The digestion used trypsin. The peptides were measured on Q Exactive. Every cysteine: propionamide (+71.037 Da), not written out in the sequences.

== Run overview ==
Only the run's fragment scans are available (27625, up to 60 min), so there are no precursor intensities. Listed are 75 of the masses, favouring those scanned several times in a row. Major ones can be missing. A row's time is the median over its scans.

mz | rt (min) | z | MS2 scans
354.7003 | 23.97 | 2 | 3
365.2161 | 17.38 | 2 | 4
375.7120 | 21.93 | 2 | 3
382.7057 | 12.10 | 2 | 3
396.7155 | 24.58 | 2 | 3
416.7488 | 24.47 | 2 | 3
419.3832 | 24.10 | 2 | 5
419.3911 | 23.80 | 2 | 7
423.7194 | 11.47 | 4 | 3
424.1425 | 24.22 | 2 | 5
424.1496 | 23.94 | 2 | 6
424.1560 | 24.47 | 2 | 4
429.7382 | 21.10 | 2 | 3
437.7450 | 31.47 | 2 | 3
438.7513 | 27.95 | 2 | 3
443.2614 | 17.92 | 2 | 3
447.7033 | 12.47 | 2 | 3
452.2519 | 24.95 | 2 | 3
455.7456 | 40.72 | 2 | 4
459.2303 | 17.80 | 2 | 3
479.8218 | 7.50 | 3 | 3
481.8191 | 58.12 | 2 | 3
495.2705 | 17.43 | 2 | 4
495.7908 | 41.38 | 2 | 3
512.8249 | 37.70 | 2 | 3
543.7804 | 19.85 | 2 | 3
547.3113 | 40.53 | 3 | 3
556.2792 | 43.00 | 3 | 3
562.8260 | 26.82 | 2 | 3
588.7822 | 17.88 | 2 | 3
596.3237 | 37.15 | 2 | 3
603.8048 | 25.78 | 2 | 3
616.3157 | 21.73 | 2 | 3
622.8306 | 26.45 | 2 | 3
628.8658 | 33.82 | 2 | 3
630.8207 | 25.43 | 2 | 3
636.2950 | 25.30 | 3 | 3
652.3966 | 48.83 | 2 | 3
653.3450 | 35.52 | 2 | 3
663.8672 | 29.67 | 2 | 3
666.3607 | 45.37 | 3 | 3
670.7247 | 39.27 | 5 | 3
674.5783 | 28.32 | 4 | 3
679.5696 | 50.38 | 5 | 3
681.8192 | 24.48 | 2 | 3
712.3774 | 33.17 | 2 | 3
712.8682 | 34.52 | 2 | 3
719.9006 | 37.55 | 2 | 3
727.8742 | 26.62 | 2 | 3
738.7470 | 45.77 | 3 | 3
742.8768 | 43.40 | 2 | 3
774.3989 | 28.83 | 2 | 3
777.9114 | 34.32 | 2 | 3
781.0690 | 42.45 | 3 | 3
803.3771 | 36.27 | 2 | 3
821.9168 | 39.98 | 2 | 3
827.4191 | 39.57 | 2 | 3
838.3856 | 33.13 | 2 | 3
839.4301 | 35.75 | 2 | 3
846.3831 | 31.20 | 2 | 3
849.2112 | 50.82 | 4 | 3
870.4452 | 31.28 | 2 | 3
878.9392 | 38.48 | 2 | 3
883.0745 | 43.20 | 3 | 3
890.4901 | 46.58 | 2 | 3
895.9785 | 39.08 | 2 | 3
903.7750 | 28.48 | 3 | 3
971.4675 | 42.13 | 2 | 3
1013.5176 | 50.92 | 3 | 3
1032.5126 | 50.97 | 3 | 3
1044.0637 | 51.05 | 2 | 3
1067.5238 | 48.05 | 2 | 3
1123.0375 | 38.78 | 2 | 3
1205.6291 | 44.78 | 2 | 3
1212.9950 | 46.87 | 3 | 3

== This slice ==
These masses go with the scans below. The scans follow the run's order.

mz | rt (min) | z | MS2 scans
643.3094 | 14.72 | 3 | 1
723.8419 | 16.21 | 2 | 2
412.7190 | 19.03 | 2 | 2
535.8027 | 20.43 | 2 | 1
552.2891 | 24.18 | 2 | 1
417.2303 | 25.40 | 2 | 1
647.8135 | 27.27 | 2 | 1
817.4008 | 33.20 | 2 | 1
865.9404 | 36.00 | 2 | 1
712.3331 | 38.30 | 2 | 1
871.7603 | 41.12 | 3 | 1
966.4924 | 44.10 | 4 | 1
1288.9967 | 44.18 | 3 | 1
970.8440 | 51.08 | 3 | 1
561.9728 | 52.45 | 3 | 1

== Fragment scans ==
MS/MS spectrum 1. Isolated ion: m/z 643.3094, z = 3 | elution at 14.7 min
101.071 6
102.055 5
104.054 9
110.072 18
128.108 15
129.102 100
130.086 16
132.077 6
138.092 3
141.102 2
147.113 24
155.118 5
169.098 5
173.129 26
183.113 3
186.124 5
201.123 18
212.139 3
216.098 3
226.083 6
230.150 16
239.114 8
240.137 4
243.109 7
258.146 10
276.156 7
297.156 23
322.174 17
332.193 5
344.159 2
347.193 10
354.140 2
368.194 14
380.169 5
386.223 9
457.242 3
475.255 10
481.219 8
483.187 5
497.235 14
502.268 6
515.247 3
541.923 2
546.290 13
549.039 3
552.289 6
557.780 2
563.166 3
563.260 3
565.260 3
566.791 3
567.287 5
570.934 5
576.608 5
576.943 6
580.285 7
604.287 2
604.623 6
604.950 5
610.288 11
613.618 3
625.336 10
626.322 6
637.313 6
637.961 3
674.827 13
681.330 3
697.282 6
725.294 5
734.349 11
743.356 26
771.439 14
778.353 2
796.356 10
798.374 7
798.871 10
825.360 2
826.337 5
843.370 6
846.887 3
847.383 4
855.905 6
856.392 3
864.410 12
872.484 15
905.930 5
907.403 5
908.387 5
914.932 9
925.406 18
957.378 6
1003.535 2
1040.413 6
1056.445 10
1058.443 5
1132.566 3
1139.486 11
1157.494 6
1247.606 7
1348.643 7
Putative IDs:
* VTNQHTDEMTKPAQAEK (confidence 0.99)
Fragment ions: 147.11 -> y1; 276.16 -> y2; 347.19 -> y3; 475.26 -> y4; 546.29 -> y5; 322.17 -> y6^2; 771.44 -> y7; 386.22 -> y7^2; 872.48 -> y8; 1003.54 -> y9; 502.27 -> y9^2; 1132.57 -> y10; 566.79 -> y10^2; 1247.61 -> y11; 1348.64 -> y12; 674.83 -> y12^2; 743.36 -> y13^2; 864.41 -> y15^2; 576.61 -> y15^3; 914.93 -> y16^2; 610.29 -> y16^3; 201.12 -> b2; 580.29 -> b5; 681.33 -> b6; 796.36 -> b7; 925.41 -> b8; 1056.45 -> b9; 1157.49 -> b10; 129.10 -> y1-H2O; 130.09 -> y1-NH3; 258.15 -> y2-H2O; 457.24 -> y4-H2O; 625.34 -> y6-H2O; 626.32 -> y6-NH3; 557.78 -> y10-H2O^2; 734.35 -> y13-H2O^2; 798.37 -> y14-H2O^2; 798.87 -> y14-NH3^2; 855.91 -> y15-NH3^2; 905.93 -> y16-H2O^2; 183.11 -> b2-H2O; 297.16 -> b3-H2O; 563.26 -> b5-NH3; 778.35 -> b7-H2O; 907.40 -> b8-H2O; 908.39 -> b8-NH3; 1139.49 -> b10-H2O; 173.13 -> a2; 552.29 -> a5; 637.31 -> parent-H2O^3; 141.10 -> internal-PA-CO; 169.10 -> internal-PA; 212.14 -> internal-TK-H2O; 216.10 -> internal-TN; 230.15 -> internal-TK; 239.11 -> internal-HT; 243.11 -> internal-NQ; 344.16 -> internal-TNQ; 354.14 -> internal-HTD; 368.19 -> internal-PAQA; 380.17 -> internal-NQH; 481.22 -> internal-TNQH; 483.19 -> internal-HTDE; 497.24 -> internal-PAQAE; 101.07 -> Q immonium; 102.06 -> E immonium; 104.05 -> M immonium; 110.07 -> H immonium; 576.94 -> y15^3 13C

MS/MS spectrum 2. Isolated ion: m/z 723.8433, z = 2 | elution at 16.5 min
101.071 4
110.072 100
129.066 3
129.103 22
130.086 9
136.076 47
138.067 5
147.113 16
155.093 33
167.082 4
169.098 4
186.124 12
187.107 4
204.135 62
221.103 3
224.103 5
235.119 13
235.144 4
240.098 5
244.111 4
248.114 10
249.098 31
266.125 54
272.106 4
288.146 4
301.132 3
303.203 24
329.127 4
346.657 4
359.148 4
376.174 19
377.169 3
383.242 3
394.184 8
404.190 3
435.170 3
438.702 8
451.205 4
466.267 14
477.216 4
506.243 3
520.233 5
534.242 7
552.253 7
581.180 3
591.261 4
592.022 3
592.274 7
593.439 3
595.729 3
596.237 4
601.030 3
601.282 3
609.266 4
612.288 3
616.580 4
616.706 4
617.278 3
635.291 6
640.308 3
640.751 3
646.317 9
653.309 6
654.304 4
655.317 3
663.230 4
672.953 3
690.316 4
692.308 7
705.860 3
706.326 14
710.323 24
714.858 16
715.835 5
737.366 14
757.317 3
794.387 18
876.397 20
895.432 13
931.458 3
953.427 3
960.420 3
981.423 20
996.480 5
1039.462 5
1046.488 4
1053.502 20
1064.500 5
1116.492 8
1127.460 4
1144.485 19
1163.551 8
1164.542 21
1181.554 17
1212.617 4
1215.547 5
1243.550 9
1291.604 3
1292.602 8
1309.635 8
Putative IDs:
* HQQGTTGPCYVGK (confidence 0.99)
Fragment ions: 147.11 -> y1; 204.14 -> y2; 303.20 -> y3; 466.27 -> y4; 640.31 -> y5; 737.37 -> y6; 794.39 -> y7; 895.43 -> y8; 996.48 -> y9; 1053.50 -> y10; 1181.55 -> y11; 1309.64 -> y12; 655.32 -> y12^2; 266.13 -> b2; 394.18 -> b3; 451.21 -> b4; 552.25 -> b5; 710.32 -> b7; 404.19 -> b8^2; 981.42 -> b9; 1144.49 -> b10; 1243.55 -> b11; 129.10 -> y1-H2O; 130.09 -> y1-NH3; 186.12 -> y2-H2O; 187.11 -> y2-NH3; 1163.55 -> y11-H2O; 1164.54 -> y11-NH3; 1291.60 -> y12-H2O; 1292.60 -> y12-NH3; 248.11 -> b2-H2O; 249.10 -> b2-NH3; 376.17 -> b3-H2O; 534.24 -> b5-H2O; 635.29 -> b6-H2O; 692.31 -> b7-H2O; 346.66 -> b7-H2O^2; 1127.46 -> b10-NH3; 953.43 -> a9; 1116.49 -> a10; 244.11 -> internal-PC-CO; 272.11 -> internal-PC; 329.13 -> internal-GPC; 435.17 -> internal-PCY; 591.26 -> internal-PCYVG; 101.07 -> Q immonium; 110.07 -> H immonium; 136.08 -> Y immonium

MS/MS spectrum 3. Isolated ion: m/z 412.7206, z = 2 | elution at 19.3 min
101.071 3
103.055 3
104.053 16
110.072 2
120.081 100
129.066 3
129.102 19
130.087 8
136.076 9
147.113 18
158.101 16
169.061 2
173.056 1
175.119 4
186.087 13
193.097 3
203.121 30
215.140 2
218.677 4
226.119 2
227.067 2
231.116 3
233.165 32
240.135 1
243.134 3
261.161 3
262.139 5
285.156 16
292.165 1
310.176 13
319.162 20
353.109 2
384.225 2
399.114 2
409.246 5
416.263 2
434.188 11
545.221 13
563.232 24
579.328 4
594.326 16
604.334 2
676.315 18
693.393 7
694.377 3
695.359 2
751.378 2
Putative IDs:
* MVGQVYK (confidence 0.90)
Fragment ions: 147.11 -> y1; 310.18 -> y2; 409.25 -> y3; 594.33 -> y5; 693.39 -> y6; 231.12 -> b2; 129.10 -> y1-H2O; 130.09 -> y1-NH3; 292.17 -> y2-H2O; 203.12 -> a2; 285.16 -> internal-VGQ; 384.23 -> internal-VGQV; 101.07 -> Q immonium; 104.05 -> M immonium; 136.08 -> Y immonium

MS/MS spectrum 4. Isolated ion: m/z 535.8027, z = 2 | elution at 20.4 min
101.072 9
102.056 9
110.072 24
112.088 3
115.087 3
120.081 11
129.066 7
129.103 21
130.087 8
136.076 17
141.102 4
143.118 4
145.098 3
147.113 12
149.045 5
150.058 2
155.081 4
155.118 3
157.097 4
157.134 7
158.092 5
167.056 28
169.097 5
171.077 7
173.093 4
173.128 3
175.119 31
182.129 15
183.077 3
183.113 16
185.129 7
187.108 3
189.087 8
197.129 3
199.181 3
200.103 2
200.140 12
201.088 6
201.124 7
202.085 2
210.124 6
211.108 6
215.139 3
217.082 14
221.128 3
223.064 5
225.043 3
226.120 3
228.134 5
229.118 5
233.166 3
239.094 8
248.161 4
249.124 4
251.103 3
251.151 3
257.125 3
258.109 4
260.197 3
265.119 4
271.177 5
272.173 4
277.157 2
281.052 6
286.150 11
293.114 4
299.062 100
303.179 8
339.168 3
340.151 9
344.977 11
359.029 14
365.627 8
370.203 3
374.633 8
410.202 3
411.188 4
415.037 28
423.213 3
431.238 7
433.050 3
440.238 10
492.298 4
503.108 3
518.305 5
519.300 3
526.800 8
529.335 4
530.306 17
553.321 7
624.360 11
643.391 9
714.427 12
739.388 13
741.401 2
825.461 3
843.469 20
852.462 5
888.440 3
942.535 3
Putative IDs:
* QVEAIVQQR (confidence 0.99)
Fragment ions: 175.12 -> y1; 303.18 -> y2; 431.24 -> y3; 530.31 -> y4; 643.39 -> y5; 714.43 -> y6; 843.47 -> y7; 942.54 -> y8; 228.13 -> b2; 158.09 -> y1-NH3; 286.15 -> y2-NH3; 825.46 -> y7-H2O; 210.12 -> b2-H2O; 211.11 -> b2-NH3; 339.17 -> b3-H2O; 340.15 -> b3-NH3; 410.20 -> b4-H2O; 411.19 -> b4-NH3; 101.07 -> a1; 200.14 -> a2; 526.80 -> parent-H2O^2; 102.06 -> E immonium; 112.09 -> R-NH3 immonium

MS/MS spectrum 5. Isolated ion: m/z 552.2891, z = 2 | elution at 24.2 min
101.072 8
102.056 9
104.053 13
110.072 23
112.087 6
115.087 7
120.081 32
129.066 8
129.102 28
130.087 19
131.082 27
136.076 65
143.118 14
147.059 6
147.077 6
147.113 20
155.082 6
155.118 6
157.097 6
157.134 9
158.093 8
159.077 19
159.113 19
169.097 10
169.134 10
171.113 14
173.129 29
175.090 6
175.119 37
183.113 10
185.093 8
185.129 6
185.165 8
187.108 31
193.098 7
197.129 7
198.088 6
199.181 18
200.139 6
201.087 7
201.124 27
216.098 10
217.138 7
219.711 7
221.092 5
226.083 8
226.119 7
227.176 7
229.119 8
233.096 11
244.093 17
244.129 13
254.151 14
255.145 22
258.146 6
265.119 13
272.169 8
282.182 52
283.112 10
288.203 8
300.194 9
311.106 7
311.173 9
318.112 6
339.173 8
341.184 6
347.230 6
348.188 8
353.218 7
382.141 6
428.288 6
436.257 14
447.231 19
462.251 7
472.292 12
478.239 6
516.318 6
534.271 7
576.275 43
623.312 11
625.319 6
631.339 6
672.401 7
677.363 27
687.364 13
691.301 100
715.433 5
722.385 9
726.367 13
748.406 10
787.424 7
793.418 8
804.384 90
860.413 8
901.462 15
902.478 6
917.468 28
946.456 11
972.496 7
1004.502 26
Putative IDs:
* VSIIDETNGR (confidence 0.99)
Fragment ions: 175.12 -> y1; 447.23 -> y4; 576.28 -> y5; 691.30 -> y6; 804.38 -> y7; 917.47 -> y8; 1004.50 -> y9; 187.11 -> b2; 300.19 -> b3; 158.09 -> y1-NH3; 169.10 -> b2-H2O; 282.18 -> b3-H2O; 159.11 -> a2; 102.06 -> E immonium; 112.09 -> R-NH3 immonium

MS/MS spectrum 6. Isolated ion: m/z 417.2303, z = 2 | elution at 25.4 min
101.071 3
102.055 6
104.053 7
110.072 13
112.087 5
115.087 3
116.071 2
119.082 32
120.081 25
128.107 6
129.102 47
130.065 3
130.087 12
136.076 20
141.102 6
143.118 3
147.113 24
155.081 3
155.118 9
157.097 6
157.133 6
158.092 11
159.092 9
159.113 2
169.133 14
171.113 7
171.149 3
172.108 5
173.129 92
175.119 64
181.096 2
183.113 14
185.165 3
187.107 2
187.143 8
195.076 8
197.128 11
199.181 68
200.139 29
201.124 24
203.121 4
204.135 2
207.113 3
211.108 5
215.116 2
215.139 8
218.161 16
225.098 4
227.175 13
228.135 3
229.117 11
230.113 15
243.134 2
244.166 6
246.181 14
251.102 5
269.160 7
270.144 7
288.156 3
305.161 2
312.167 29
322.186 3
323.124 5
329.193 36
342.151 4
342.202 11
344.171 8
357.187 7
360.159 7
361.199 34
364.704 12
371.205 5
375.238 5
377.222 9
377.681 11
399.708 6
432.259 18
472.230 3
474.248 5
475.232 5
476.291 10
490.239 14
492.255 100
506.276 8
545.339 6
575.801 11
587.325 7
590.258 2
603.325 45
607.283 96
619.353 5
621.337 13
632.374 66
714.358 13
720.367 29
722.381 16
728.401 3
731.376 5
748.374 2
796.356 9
Putative IDs:
* LLDYPGR (confidence 0.99)
Fragment ions: 175.12 -> y1; 329.19 -> y3; 492.26 -> y4; 607.28 -> y5; 720.37 -> y6; 227.18 -> b2; 342.20 -> b3; 158.09 -> y1-NH3; 215.12 -> y2-NH3; 312.17 -> y3-NH3; 474.25 -> y4-H2O; 475.23 -> y4-NH3; 590.26 -> y5-NH3; 199.18 -> a2; 112.09 -> R-NH3 immonium; 136.08 -> Y immonium

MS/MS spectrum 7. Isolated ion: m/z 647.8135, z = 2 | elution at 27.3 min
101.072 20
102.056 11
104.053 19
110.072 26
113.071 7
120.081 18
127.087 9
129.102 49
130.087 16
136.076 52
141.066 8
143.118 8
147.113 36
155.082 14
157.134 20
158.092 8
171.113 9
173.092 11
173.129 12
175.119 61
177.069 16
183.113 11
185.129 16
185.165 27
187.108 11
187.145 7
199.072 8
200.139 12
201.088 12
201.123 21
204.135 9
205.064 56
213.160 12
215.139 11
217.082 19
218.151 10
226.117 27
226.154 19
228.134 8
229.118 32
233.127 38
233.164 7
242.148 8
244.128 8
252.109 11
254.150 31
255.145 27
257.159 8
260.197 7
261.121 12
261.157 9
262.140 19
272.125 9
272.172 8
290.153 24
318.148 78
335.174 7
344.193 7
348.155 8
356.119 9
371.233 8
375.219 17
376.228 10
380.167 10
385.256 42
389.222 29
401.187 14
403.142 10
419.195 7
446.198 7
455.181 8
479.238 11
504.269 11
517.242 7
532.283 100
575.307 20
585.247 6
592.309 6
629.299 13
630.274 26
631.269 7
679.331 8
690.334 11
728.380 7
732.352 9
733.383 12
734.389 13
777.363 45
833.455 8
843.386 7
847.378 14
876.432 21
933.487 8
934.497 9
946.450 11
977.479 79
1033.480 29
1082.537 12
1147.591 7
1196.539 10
Putative IDs:
* M(+15.99)GITVSDAELDK (confidence 0.99)
Fragment ions: 147.11 -> y1; 262.14 -> y2; 375.22 -> y3; 504.27 -> y4; 575.31 -> y5; 690.33 -> y6; 777.36 -> y7; 876.43 -> y8; 977.48 -> y9; 1147.59 -> y11; 205.06 -> b2; 318.15 -> b3; 419.20 -> b4; 1033.48 -> b10; 129.10 -> y1-H2O; 130.09 -> y1-NH3; 244.13 -> y2-H2O; 141.07 -> b2-CH4SO; 254.15 -> b3-CH4SO; 401.19 -> b4-H2O; 177.07 -> a2; 290.15 -> a3; 102.06 -> E immonium; 104.05 -> M immonium

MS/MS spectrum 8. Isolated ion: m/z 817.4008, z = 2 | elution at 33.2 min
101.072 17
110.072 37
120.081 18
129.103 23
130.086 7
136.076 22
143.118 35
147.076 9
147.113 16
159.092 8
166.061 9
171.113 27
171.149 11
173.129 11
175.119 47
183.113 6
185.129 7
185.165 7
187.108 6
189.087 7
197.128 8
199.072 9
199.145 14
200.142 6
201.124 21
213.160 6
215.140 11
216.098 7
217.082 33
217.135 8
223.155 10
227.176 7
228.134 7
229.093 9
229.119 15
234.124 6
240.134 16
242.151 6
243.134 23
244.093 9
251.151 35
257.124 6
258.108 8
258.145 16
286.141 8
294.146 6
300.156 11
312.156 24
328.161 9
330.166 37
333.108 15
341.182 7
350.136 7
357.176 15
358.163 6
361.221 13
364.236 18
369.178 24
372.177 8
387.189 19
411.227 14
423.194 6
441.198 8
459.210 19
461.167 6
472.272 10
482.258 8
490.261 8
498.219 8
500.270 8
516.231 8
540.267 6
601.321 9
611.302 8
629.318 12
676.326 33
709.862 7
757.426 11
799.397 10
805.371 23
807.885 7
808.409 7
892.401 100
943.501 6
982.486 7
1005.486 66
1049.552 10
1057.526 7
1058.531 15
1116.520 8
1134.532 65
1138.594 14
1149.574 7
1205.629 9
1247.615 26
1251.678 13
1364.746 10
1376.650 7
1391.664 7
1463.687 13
Putative IDs:
* GISELEISEGEESVR (confidence 0.99)
Fragment ions: 175.12 -> y1; 361.22 -> y3; 490.26 -> y4; 676.33 -> y6; 805.37 -> y7; 892.40 -> y8; 1005.49 -> y9; 1134.53 -> y10; 1247.62 -> y11; 1376.65 -> y12; 1463.69 -> y13; 171.11 -> b2; 258.15 -> b3; 387.19 -> b4; 500.27 -> b5; 629.32 -> b6; 1116.52 -> y10-H2O; 240.13 -> b3-H2O; 369.18 -> b4-H2O; 482.26 -> b5-H2O; 611.30 -> b6-H2O; 143.12 -> a2; 601.32 -> a6; 173.13 -> internal-IS-CO; 183.11 -> internal-IS-H2O; 187.11 -> internal-SV; 189.09 -> internal-SE-CO; 199.07 -> internal-SE-H2O; 201.12 -> internal-IS; 215.14 -> internal-EL-CO; 217.08 -> internal-SE; 243.13 -> internal-EL; 312.16 -> internal-ISE-H2O; 330.17 -> internal-ISE; 372.18 -> internal-ELE; 459.21 -> internal-SELE

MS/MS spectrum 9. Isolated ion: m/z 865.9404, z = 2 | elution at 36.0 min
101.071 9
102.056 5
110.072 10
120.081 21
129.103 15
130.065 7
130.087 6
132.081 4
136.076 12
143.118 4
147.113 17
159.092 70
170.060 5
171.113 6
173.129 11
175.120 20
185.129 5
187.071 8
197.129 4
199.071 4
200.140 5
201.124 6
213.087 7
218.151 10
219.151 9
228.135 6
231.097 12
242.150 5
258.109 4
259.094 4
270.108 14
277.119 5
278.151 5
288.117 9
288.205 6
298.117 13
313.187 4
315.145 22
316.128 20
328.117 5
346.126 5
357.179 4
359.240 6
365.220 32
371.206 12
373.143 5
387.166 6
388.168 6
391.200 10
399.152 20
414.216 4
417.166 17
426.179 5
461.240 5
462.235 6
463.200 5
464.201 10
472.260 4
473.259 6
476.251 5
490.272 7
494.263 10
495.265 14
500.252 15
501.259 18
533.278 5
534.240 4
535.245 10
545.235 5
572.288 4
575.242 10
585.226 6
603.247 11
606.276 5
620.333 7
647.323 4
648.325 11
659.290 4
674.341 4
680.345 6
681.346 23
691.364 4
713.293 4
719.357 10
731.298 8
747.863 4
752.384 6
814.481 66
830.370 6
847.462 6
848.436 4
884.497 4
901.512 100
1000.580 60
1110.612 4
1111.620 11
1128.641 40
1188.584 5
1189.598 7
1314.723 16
Putative IDs:
* ADTEWQVSPGTTVALR (confidence 0.99)
Fragment ions: 175.12 -> y1; 288.21 -> y2; 359.24 -> y3; 814.48 -> y8; 901.51 -> y9; 1000.58 -> y10; 1128.64 -> y11; 1314.72 -> y12; 187.07 -> b2; 288.12 -> b3; 417.17 -> b4; 603.25 -> b5; 731.30 -> b6; 830.37 -> b7; 884.50 -> y9-NH3; 1110.61 -> y11-H2O; 1111.62 -> y11-NH3; 270.11 -> b3-H2O; 399.15 -> b4-H2O; 585.23 -> b5-H2O; 713.29 -> b6-H2O; 143.12 -> internal-VA-CO; 171.11 -> internal-VA; 173.13 -> internal-TV-CO; 185.13 -> internal-AL; 200.14 -> internal-QV-CO; 201.12 -> internal-TV; 213.09 -> internal-TE-H2O; 228.14 -> internal-QV; 231.10 -> internal-TE; 315.15 -> internal-WQ; 316.13 -> internal-EW; 328.12 -> internal-DTE-H2O; 346.13 -> internal-DTE; 357.18 -> internal-PGTT; 414.22 -> internal-WQV; 545.24 -> internal-TEWQ; 101.07 -> Q immonium; 102.06 -> E immonium; 159.09 -> W immonium

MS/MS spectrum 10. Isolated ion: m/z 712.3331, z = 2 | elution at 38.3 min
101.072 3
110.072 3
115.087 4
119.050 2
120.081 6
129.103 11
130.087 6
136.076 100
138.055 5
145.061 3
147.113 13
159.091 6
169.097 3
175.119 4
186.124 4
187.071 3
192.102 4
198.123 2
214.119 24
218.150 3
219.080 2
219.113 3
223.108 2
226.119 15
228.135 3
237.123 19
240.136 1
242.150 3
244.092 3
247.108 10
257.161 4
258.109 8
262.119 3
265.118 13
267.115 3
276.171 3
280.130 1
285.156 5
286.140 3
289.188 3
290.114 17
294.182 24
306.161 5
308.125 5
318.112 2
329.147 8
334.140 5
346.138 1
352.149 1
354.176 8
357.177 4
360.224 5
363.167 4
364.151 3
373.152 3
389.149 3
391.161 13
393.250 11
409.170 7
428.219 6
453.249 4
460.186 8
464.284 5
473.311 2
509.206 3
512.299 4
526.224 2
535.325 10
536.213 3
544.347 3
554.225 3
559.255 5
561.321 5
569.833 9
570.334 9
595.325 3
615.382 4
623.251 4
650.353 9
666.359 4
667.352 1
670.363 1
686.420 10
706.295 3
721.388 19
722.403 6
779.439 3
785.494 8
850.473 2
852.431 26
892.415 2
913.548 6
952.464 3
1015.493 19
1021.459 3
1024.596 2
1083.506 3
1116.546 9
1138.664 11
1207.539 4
Putative IDs:
* GSYTYMADAAVFK (confidence 0.99)
Fragment ions: 147.11 -> y1; 294.18 -> y2; 393.25 -> y3; 464.28 -> y4; 535.33 -> y5; 650.35 -> y6; 721.39 -> y7; 852.43 -> y8; 1015.49 -> y9; 1116.55 -> y10; 145.06 -> b2; 308.13 -> b3; 409.17 -> b4; 129.10 -> y1-H2O; 130.09 -> y1-NH3; 276.17 -> y2-H2O; 290.11 -> b3-H2O; 391.16 -> b4-H2O; 554.23 -> b5-H2O; 280.13 -> a3; 187.07 -> internal-AD; 237.12 -> internal-YT-CO; 242.15 -> internal-AAV; 247.11 -> internal-YT-H2O; 258.11 -> internal-ADA; 265.12 -> internal-YT; 318.11 -> internal-MAD; 329.15 -> internal-ADAA; 334.14 -> internal-SYT-H2O; 352.15 -> internal-SYT; 357.18 -> internal-DAAV; 389.15 -> internal-MADA; 120.08 -> F immonium; 136.08 -> Y immonium
Looks chimeric with: GGVAPQQVAAAIAAAK [z=2] - 214.12 -> b3; 218.15 -> y2; 285.16 -> b4; 289.19 -> y3; 360.22 -> y4; 473.31 -> y5; 544.35 -> y6; 615.38 -> y7; 686.42 -> y8; 785.49 -> y9; 913.55 -> y10; 1138.66 -> y12

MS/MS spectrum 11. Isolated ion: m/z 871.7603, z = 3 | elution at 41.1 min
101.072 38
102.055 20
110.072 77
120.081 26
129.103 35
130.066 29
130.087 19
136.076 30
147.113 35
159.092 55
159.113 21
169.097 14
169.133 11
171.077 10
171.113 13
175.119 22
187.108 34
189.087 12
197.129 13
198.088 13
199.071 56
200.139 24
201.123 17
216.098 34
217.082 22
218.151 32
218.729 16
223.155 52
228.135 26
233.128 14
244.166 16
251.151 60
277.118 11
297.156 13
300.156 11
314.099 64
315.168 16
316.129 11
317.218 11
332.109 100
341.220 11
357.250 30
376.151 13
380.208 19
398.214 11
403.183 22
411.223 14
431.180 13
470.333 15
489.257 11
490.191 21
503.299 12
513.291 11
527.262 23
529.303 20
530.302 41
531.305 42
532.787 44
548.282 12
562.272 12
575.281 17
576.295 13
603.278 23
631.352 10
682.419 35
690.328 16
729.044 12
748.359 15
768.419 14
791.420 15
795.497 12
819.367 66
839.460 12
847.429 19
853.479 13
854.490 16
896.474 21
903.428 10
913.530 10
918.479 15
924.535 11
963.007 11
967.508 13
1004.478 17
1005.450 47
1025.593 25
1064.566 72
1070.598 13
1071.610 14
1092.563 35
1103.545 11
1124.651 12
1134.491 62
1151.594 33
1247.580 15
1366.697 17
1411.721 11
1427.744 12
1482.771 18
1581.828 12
Putative IDs:
* HLFEYEWELSQSPAGAHQWVAK (confidence 0.99)
Fragment ions: 147.11 -> y1; 218.15 -> y2; 317.22 -> y3; 159.11 -> y3^2; 503.30 -> y4; 631.35 -> y5; 768.42 -> y6; 839.46 -> y7; 896.47 -> y8; 967.51 -> y9; 1064.57 -> y10; 532.79 -> y10^2; 1151.59 -> y11; 576.30 -> y11^2; 1366.70 -> y13; 251.15 -> b2; 398.21 -> b3; 527.26 -> b4; 690.33 -> b5; 819.37 -> b6; 1005.45 -> b7; 1134.49 -> b8; 1247.58 -> b9; 129.10 -> y1-H2O; 130.09 -> y1-NH3; 200.14 -> y2-H2O; 201.12 -> y2-NH3; 380.21 -> b3-H2O; 223.16 -> a2; 169.10 -> internal-PA; 171.11 -> internal-VA; 198.09 -> internal-SQ-H2O; 216.10 -> internal-SQ; 277.12 -> internal-FE; 297.16 -> internal-PAGA; 316.13 -> internal-EW; 562.27 -> internal-PAGAHQ; 101.07 -> Q immonium; 102.06 -> E immonium; 110.07 -> H immonium; 120.08 -> F immonium; 136.08 -> Y immonium; 159.09 -> W immonium

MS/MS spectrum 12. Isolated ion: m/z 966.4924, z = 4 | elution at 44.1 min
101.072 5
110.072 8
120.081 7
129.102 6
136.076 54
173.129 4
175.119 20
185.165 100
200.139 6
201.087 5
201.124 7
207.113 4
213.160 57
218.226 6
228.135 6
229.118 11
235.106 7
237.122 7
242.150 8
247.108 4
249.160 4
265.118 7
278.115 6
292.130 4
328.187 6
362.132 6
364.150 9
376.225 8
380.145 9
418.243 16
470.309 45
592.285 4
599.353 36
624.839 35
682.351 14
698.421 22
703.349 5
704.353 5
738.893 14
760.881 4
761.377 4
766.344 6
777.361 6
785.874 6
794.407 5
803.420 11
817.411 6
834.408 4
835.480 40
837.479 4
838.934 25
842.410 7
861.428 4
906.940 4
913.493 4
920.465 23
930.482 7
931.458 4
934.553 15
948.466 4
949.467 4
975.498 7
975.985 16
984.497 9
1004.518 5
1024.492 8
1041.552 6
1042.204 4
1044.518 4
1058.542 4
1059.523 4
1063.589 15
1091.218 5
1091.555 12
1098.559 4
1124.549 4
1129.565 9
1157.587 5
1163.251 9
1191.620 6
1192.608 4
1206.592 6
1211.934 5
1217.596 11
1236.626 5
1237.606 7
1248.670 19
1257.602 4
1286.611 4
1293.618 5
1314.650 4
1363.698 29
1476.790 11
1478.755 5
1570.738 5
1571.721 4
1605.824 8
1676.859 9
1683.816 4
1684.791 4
Putative IDs:
* VIYTDFNINRPTAYNIQYAEIDGQEVHVEPVVR (confidence 0.99)
Fragment ions: 175.12 -> y1; 470.31 -> y4; 599.35 -> y5; 698.42 -> y6; 835.48 -> y7; 418.24 -> y7^2; 934.55 -> y8; 1063.59 -> y9; 1248.67 -> y11; 624.84 -> y11^2; 1363.70 -> y12; 682.35 -> y12^2; 1476.79 -> y13; 738.89 -> y13^2; 1605.82 -> y14; 803.42 -> y14^2; 1676.86 -> y15; 838.93 -> y15^2; 920.47 -> y16^2; 984.50 -> y17^2; 1042.20 -> y27^3; 1091.22 -> y28^3; 1163.25 -> y30^3; 1217.60 -> y31^3; 213.16 -> b2; 376.23 -> b3; 1236.63 -> b10; 1129.57 -> b19^2; 794.41 -> y14-H2O^2; 975.50 -> y17-H2O^2; 975.99 -> y17-NH3^2; 1206.59 -> y21-NH3^2; 949.47 -> b8-NH3; 185.17 -> a2; 200.14 -> internal-NI-CO; 201.09 -> internal-AE; 201.12 -> internal-ID-CO; 207.11 -> internal-AY-CO; 228.14 -> internal-NI; 229.12 -> internal-ID; 235.11 -> internal-AY; 237.12 -> internal-YT-CO; 242.15 -> internal-IQ; 247.11 -> internal-YT-H2O; 265.12 -> internal-YT; 278.12 -> internal-YN; 292.13 -> internal-QY; 362.13 -> internal-YTD-H2O; 364.15 -> internal-TDF; 380.15 -> internal-YTD; 101.07 -> Q immonium; 110.07 -> H immonium; 120.08 -> F immonium; 136.08 -> Y immonium; 1091.56 -> y28^3 13C

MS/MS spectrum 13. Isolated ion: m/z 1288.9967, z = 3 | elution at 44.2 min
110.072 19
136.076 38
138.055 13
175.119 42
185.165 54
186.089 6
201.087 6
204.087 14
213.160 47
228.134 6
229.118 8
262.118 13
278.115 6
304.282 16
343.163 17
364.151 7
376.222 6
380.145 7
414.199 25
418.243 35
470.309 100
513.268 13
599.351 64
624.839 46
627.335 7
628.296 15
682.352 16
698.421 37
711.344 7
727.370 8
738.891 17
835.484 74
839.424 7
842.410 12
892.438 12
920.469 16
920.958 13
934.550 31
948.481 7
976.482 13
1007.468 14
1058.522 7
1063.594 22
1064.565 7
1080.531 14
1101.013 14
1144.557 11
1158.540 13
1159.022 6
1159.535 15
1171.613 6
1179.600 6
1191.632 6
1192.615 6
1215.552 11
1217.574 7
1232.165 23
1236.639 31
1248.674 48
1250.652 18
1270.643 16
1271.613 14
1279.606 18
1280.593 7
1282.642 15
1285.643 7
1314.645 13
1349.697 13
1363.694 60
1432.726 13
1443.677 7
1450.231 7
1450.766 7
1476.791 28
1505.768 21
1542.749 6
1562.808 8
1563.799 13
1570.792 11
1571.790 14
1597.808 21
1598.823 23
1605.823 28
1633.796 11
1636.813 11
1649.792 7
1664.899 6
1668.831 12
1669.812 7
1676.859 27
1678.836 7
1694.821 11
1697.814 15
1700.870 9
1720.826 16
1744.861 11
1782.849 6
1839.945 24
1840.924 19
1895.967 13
Putative IDs:
* VIYTDFNINRPTAYN(+0.98)IQYAEIDGQEVHVEPVVR picked at isotope +1 (confidence 0.35)
* VIYTDFNINRPTAYNIQ(+0.98)YAEIDGQEVHVEPVVR picked at isotope +1 (confidence 0.30)
* VIYTDFNINRPTAYNIQYAEIDGQEVHVEPVVR picked at isotope +2 (confidence 0.25)
Fragment ions under the best match: 175.12 -> y1; 470.31 -> y4; 599.35 -> y5; 698.42 -> y6; 835.48 -> y7; 418.24 -> y7^2; 934.55 -> y8; 1063.59 -> y9; 1191.63 -> y10; 1248.67 -> y11; 624.84 -> y11^2; 1363.69 -> y12; 682.35 -> y12^2; 1476.79 -> y13; 738.89 -> y13^2; 1605.82 -> y14; 1676.86 -> y15; 1839.95 -> y16; 920.47 -> y16^2; 1314.65 -> y23^2; 1636.81 -> y28^2; 1744.86 -> y30^2; 213.16 -> b2; 376.22 -> b3; 1080.53 -> b9; 1236.64 -> b10; 1505.77 -> b13; 1668.83 -> b14; 892.44 -> b15^2; 1697.81 -> b29^2; 948.48 -> b8-H2O; 185.17 -> a2; 1282.64 -> parent-H2O^3; 186.09 -> internal-GQ; 201.09 -> internal-AE; 228.13 -> internal-NI; 229.12 -> internal-N(+0.98)I; 262.12 -> internal-FN; 364.15 -> internal-TDF; 380.15 -> internal-YTD; 414.20 -> internal-IDGQ; 110.07 -> H immonium; 136.08 -> Y immonium

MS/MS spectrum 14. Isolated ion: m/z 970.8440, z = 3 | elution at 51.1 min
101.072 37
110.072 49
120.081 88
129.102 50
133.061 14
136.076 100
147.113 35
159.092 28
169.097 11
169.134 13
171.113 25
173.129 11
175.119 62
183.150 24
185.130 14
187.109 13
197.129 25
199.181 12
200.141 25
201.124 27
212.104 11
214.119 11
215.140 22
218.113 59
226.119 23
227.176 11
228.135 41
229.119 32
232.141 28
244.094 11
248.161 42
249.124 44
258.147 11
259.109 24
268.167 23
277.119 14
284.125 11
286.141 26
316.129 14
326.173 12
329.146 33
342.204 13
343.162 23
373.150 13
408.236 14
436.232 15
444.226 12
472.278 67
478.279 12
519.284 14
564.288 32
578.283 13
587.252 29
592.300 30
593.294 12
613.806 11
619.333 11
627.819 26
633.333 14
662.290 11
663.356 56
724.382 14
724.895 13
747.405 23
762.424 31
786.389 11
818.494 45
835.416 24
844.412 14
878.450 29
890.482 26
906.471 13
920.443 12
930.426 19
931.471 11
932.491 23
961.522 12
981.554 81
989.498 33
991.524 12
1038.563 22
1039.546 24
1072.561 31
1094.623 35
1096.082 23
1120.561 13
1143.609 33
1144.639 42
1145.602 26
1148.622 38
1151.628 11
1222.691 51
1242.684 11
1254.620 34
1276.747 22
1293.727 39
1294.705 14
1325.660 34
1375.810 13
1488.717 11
Putative IDs:
* VCGLTRPQDAAAAYQAGAIYGGLIFVGR picked at isotope +1 (confidence 0.90)
Fragment ions: 175.12 -> y1; 232.14 -> y2; 478.28 -> y4; 818.49 -> y8; 981.55 -> y9; 1094.62 -> y10; 1222.69 -> y12; 1293.73 -> y13; 444.23 -> b4; 592.30 -> b11^2; 1254.62 -> b12; 627.82 -> b12^2; 1325.66 -> b13; 1488.72 -> b14; 844.41 -> b16^2; 1096.08 -> y22-H2O^2; 835.42 -> b16-H2O^2; 214.12 -> internal-AAA; 228.14 -> internal-GGL; 329.15 -> internal-DAAA; 101.07 -> Q immonium; 120.08 -> F immonium; 136.08 -> Y immonium

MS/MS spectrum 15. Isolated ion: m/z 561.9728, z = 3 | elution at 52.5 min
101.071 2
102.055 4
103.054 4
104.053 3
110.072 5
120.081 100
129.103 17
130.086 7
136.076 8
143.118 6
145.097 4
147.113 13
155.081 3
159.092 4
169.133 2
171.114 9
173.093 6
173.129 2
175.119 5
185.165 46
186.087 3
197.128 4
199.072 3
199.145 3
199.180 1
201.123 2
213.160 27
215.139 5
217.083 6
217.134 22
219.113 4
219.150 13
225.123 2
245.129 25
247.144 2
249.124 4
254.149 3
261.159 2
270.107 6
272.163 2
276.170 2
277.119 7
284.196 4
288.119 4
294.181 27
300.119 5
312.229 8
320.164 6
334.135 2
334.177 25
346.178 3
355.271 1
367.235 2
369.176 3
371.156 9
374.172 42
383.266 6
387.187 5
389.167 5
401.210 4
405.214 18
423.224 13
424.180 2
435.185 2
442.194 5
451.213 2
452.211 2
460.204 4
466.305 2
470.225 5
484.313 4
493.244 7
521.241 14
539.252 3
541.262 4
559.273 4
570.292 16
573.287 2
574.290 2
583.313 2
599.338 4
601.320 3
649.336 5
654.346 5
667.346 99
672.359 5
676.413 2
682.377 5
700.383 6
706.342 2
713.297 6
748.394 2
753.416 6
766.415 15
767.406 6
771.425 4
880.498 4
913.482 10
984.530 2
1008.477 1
Putative IDs:
* LVVATDTAFVPFEFK (confidence 0.99)
Fragment ions: 147.11 -> y1; 294.18 -> y2; 423.22 -> y3; 570.29 -> y4; 667.35 -> y5; 334.18 -> y5^2; 766.42 -> y6; 913.48 -> y7; 213.16 -> b2; 312.23 -> b3; 383.27 -> b4; 484.31 -> b5; 599.34 -> b6; 700.38 -> b7; 771.43 -> b8; 129.10 -> y1-H2O; 130.09 -> y1-NH3; 276.17 -> y2-H2O; 405.21 -> y3-H2O; 649.34 -> y5-H2O; 466.31 -> b5-H2O; 682.38 -> b7-H2O; 753.42 -> b8-H2O; 185.17 -> a2; 355.27 -> a4; 143.12 -> internal-VA-CO; 145.10 -> internal-AT-CO; 155.08 -> internal-AT-H2O; 169.13 -> internal-VP-CO; 171.11 -> internal-VA; 173.09 -> internal-AT; 197.13 -> internal-VP; 199.07 -> internal-TD-H2O; 199.15 -> internal-VV; 217.08 -> internal-TD; 217.13 -> internal-PF-CO; 219.11 -> internal-AF; 219.15 -> internal-FV-CO; 245.13 -> internal-PF; 247.14 -> internal-FV; 249.12 -> internal-FE-CO; 254.15 -> internal-VAT-H2O; 270.11 -> internal-ATD-H2O; 272.16 -> internal-VAT; 277.12 -> internal-FE; 288.12 -> internal-ATD; 374.17 -> internal-PFE; 387.19 -> internal-VATD; 389.17 -> internal-ATDT; 435.19 -> internal-DTAF; 521.24 -> internal-PFEF; 102.06 -> E immonium; 120.08 -> F immonium

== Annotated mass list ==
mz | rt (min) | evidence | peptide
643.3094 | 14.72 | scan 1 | VTNQHTDEMTKPAQAEK
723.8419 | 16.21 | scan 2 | HQQGTTGPCYVGK
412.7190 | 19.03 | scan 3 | MVGQVYK
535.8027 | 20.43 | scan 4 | QVEAIVQQR
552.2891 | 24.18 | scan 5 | VSIIDETNGR
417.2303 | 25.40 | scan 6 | LLDYPGR
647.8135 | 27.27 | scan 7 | M(+15.99)GITVSDAELDK
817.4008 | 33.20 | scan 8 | GISELEISEGEESVR
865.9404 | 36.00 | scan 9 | ADTEWQVSPGTTVALR
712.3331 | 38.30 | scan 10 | GSYTYMADAAVFK
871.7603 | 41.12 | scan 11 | HLFEYEWELSQSPAGAHQWVAK
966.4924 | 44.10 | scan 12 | VIYTDFNINRPTAYNIQYAEIDGQEVHVEPVVR
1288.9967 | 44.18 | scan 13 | VIYTDFNINRPTAYN(+0.98)IQYAEIDGQEVHVEPVVR picked at isotope +1 (uncertain)
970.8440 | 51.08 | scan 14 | VCGLTRPQDAAAAYQAGAIYGGLIFVGR picked at isotope +1
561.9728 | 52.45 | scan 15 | LVVATDTAFVPFEFK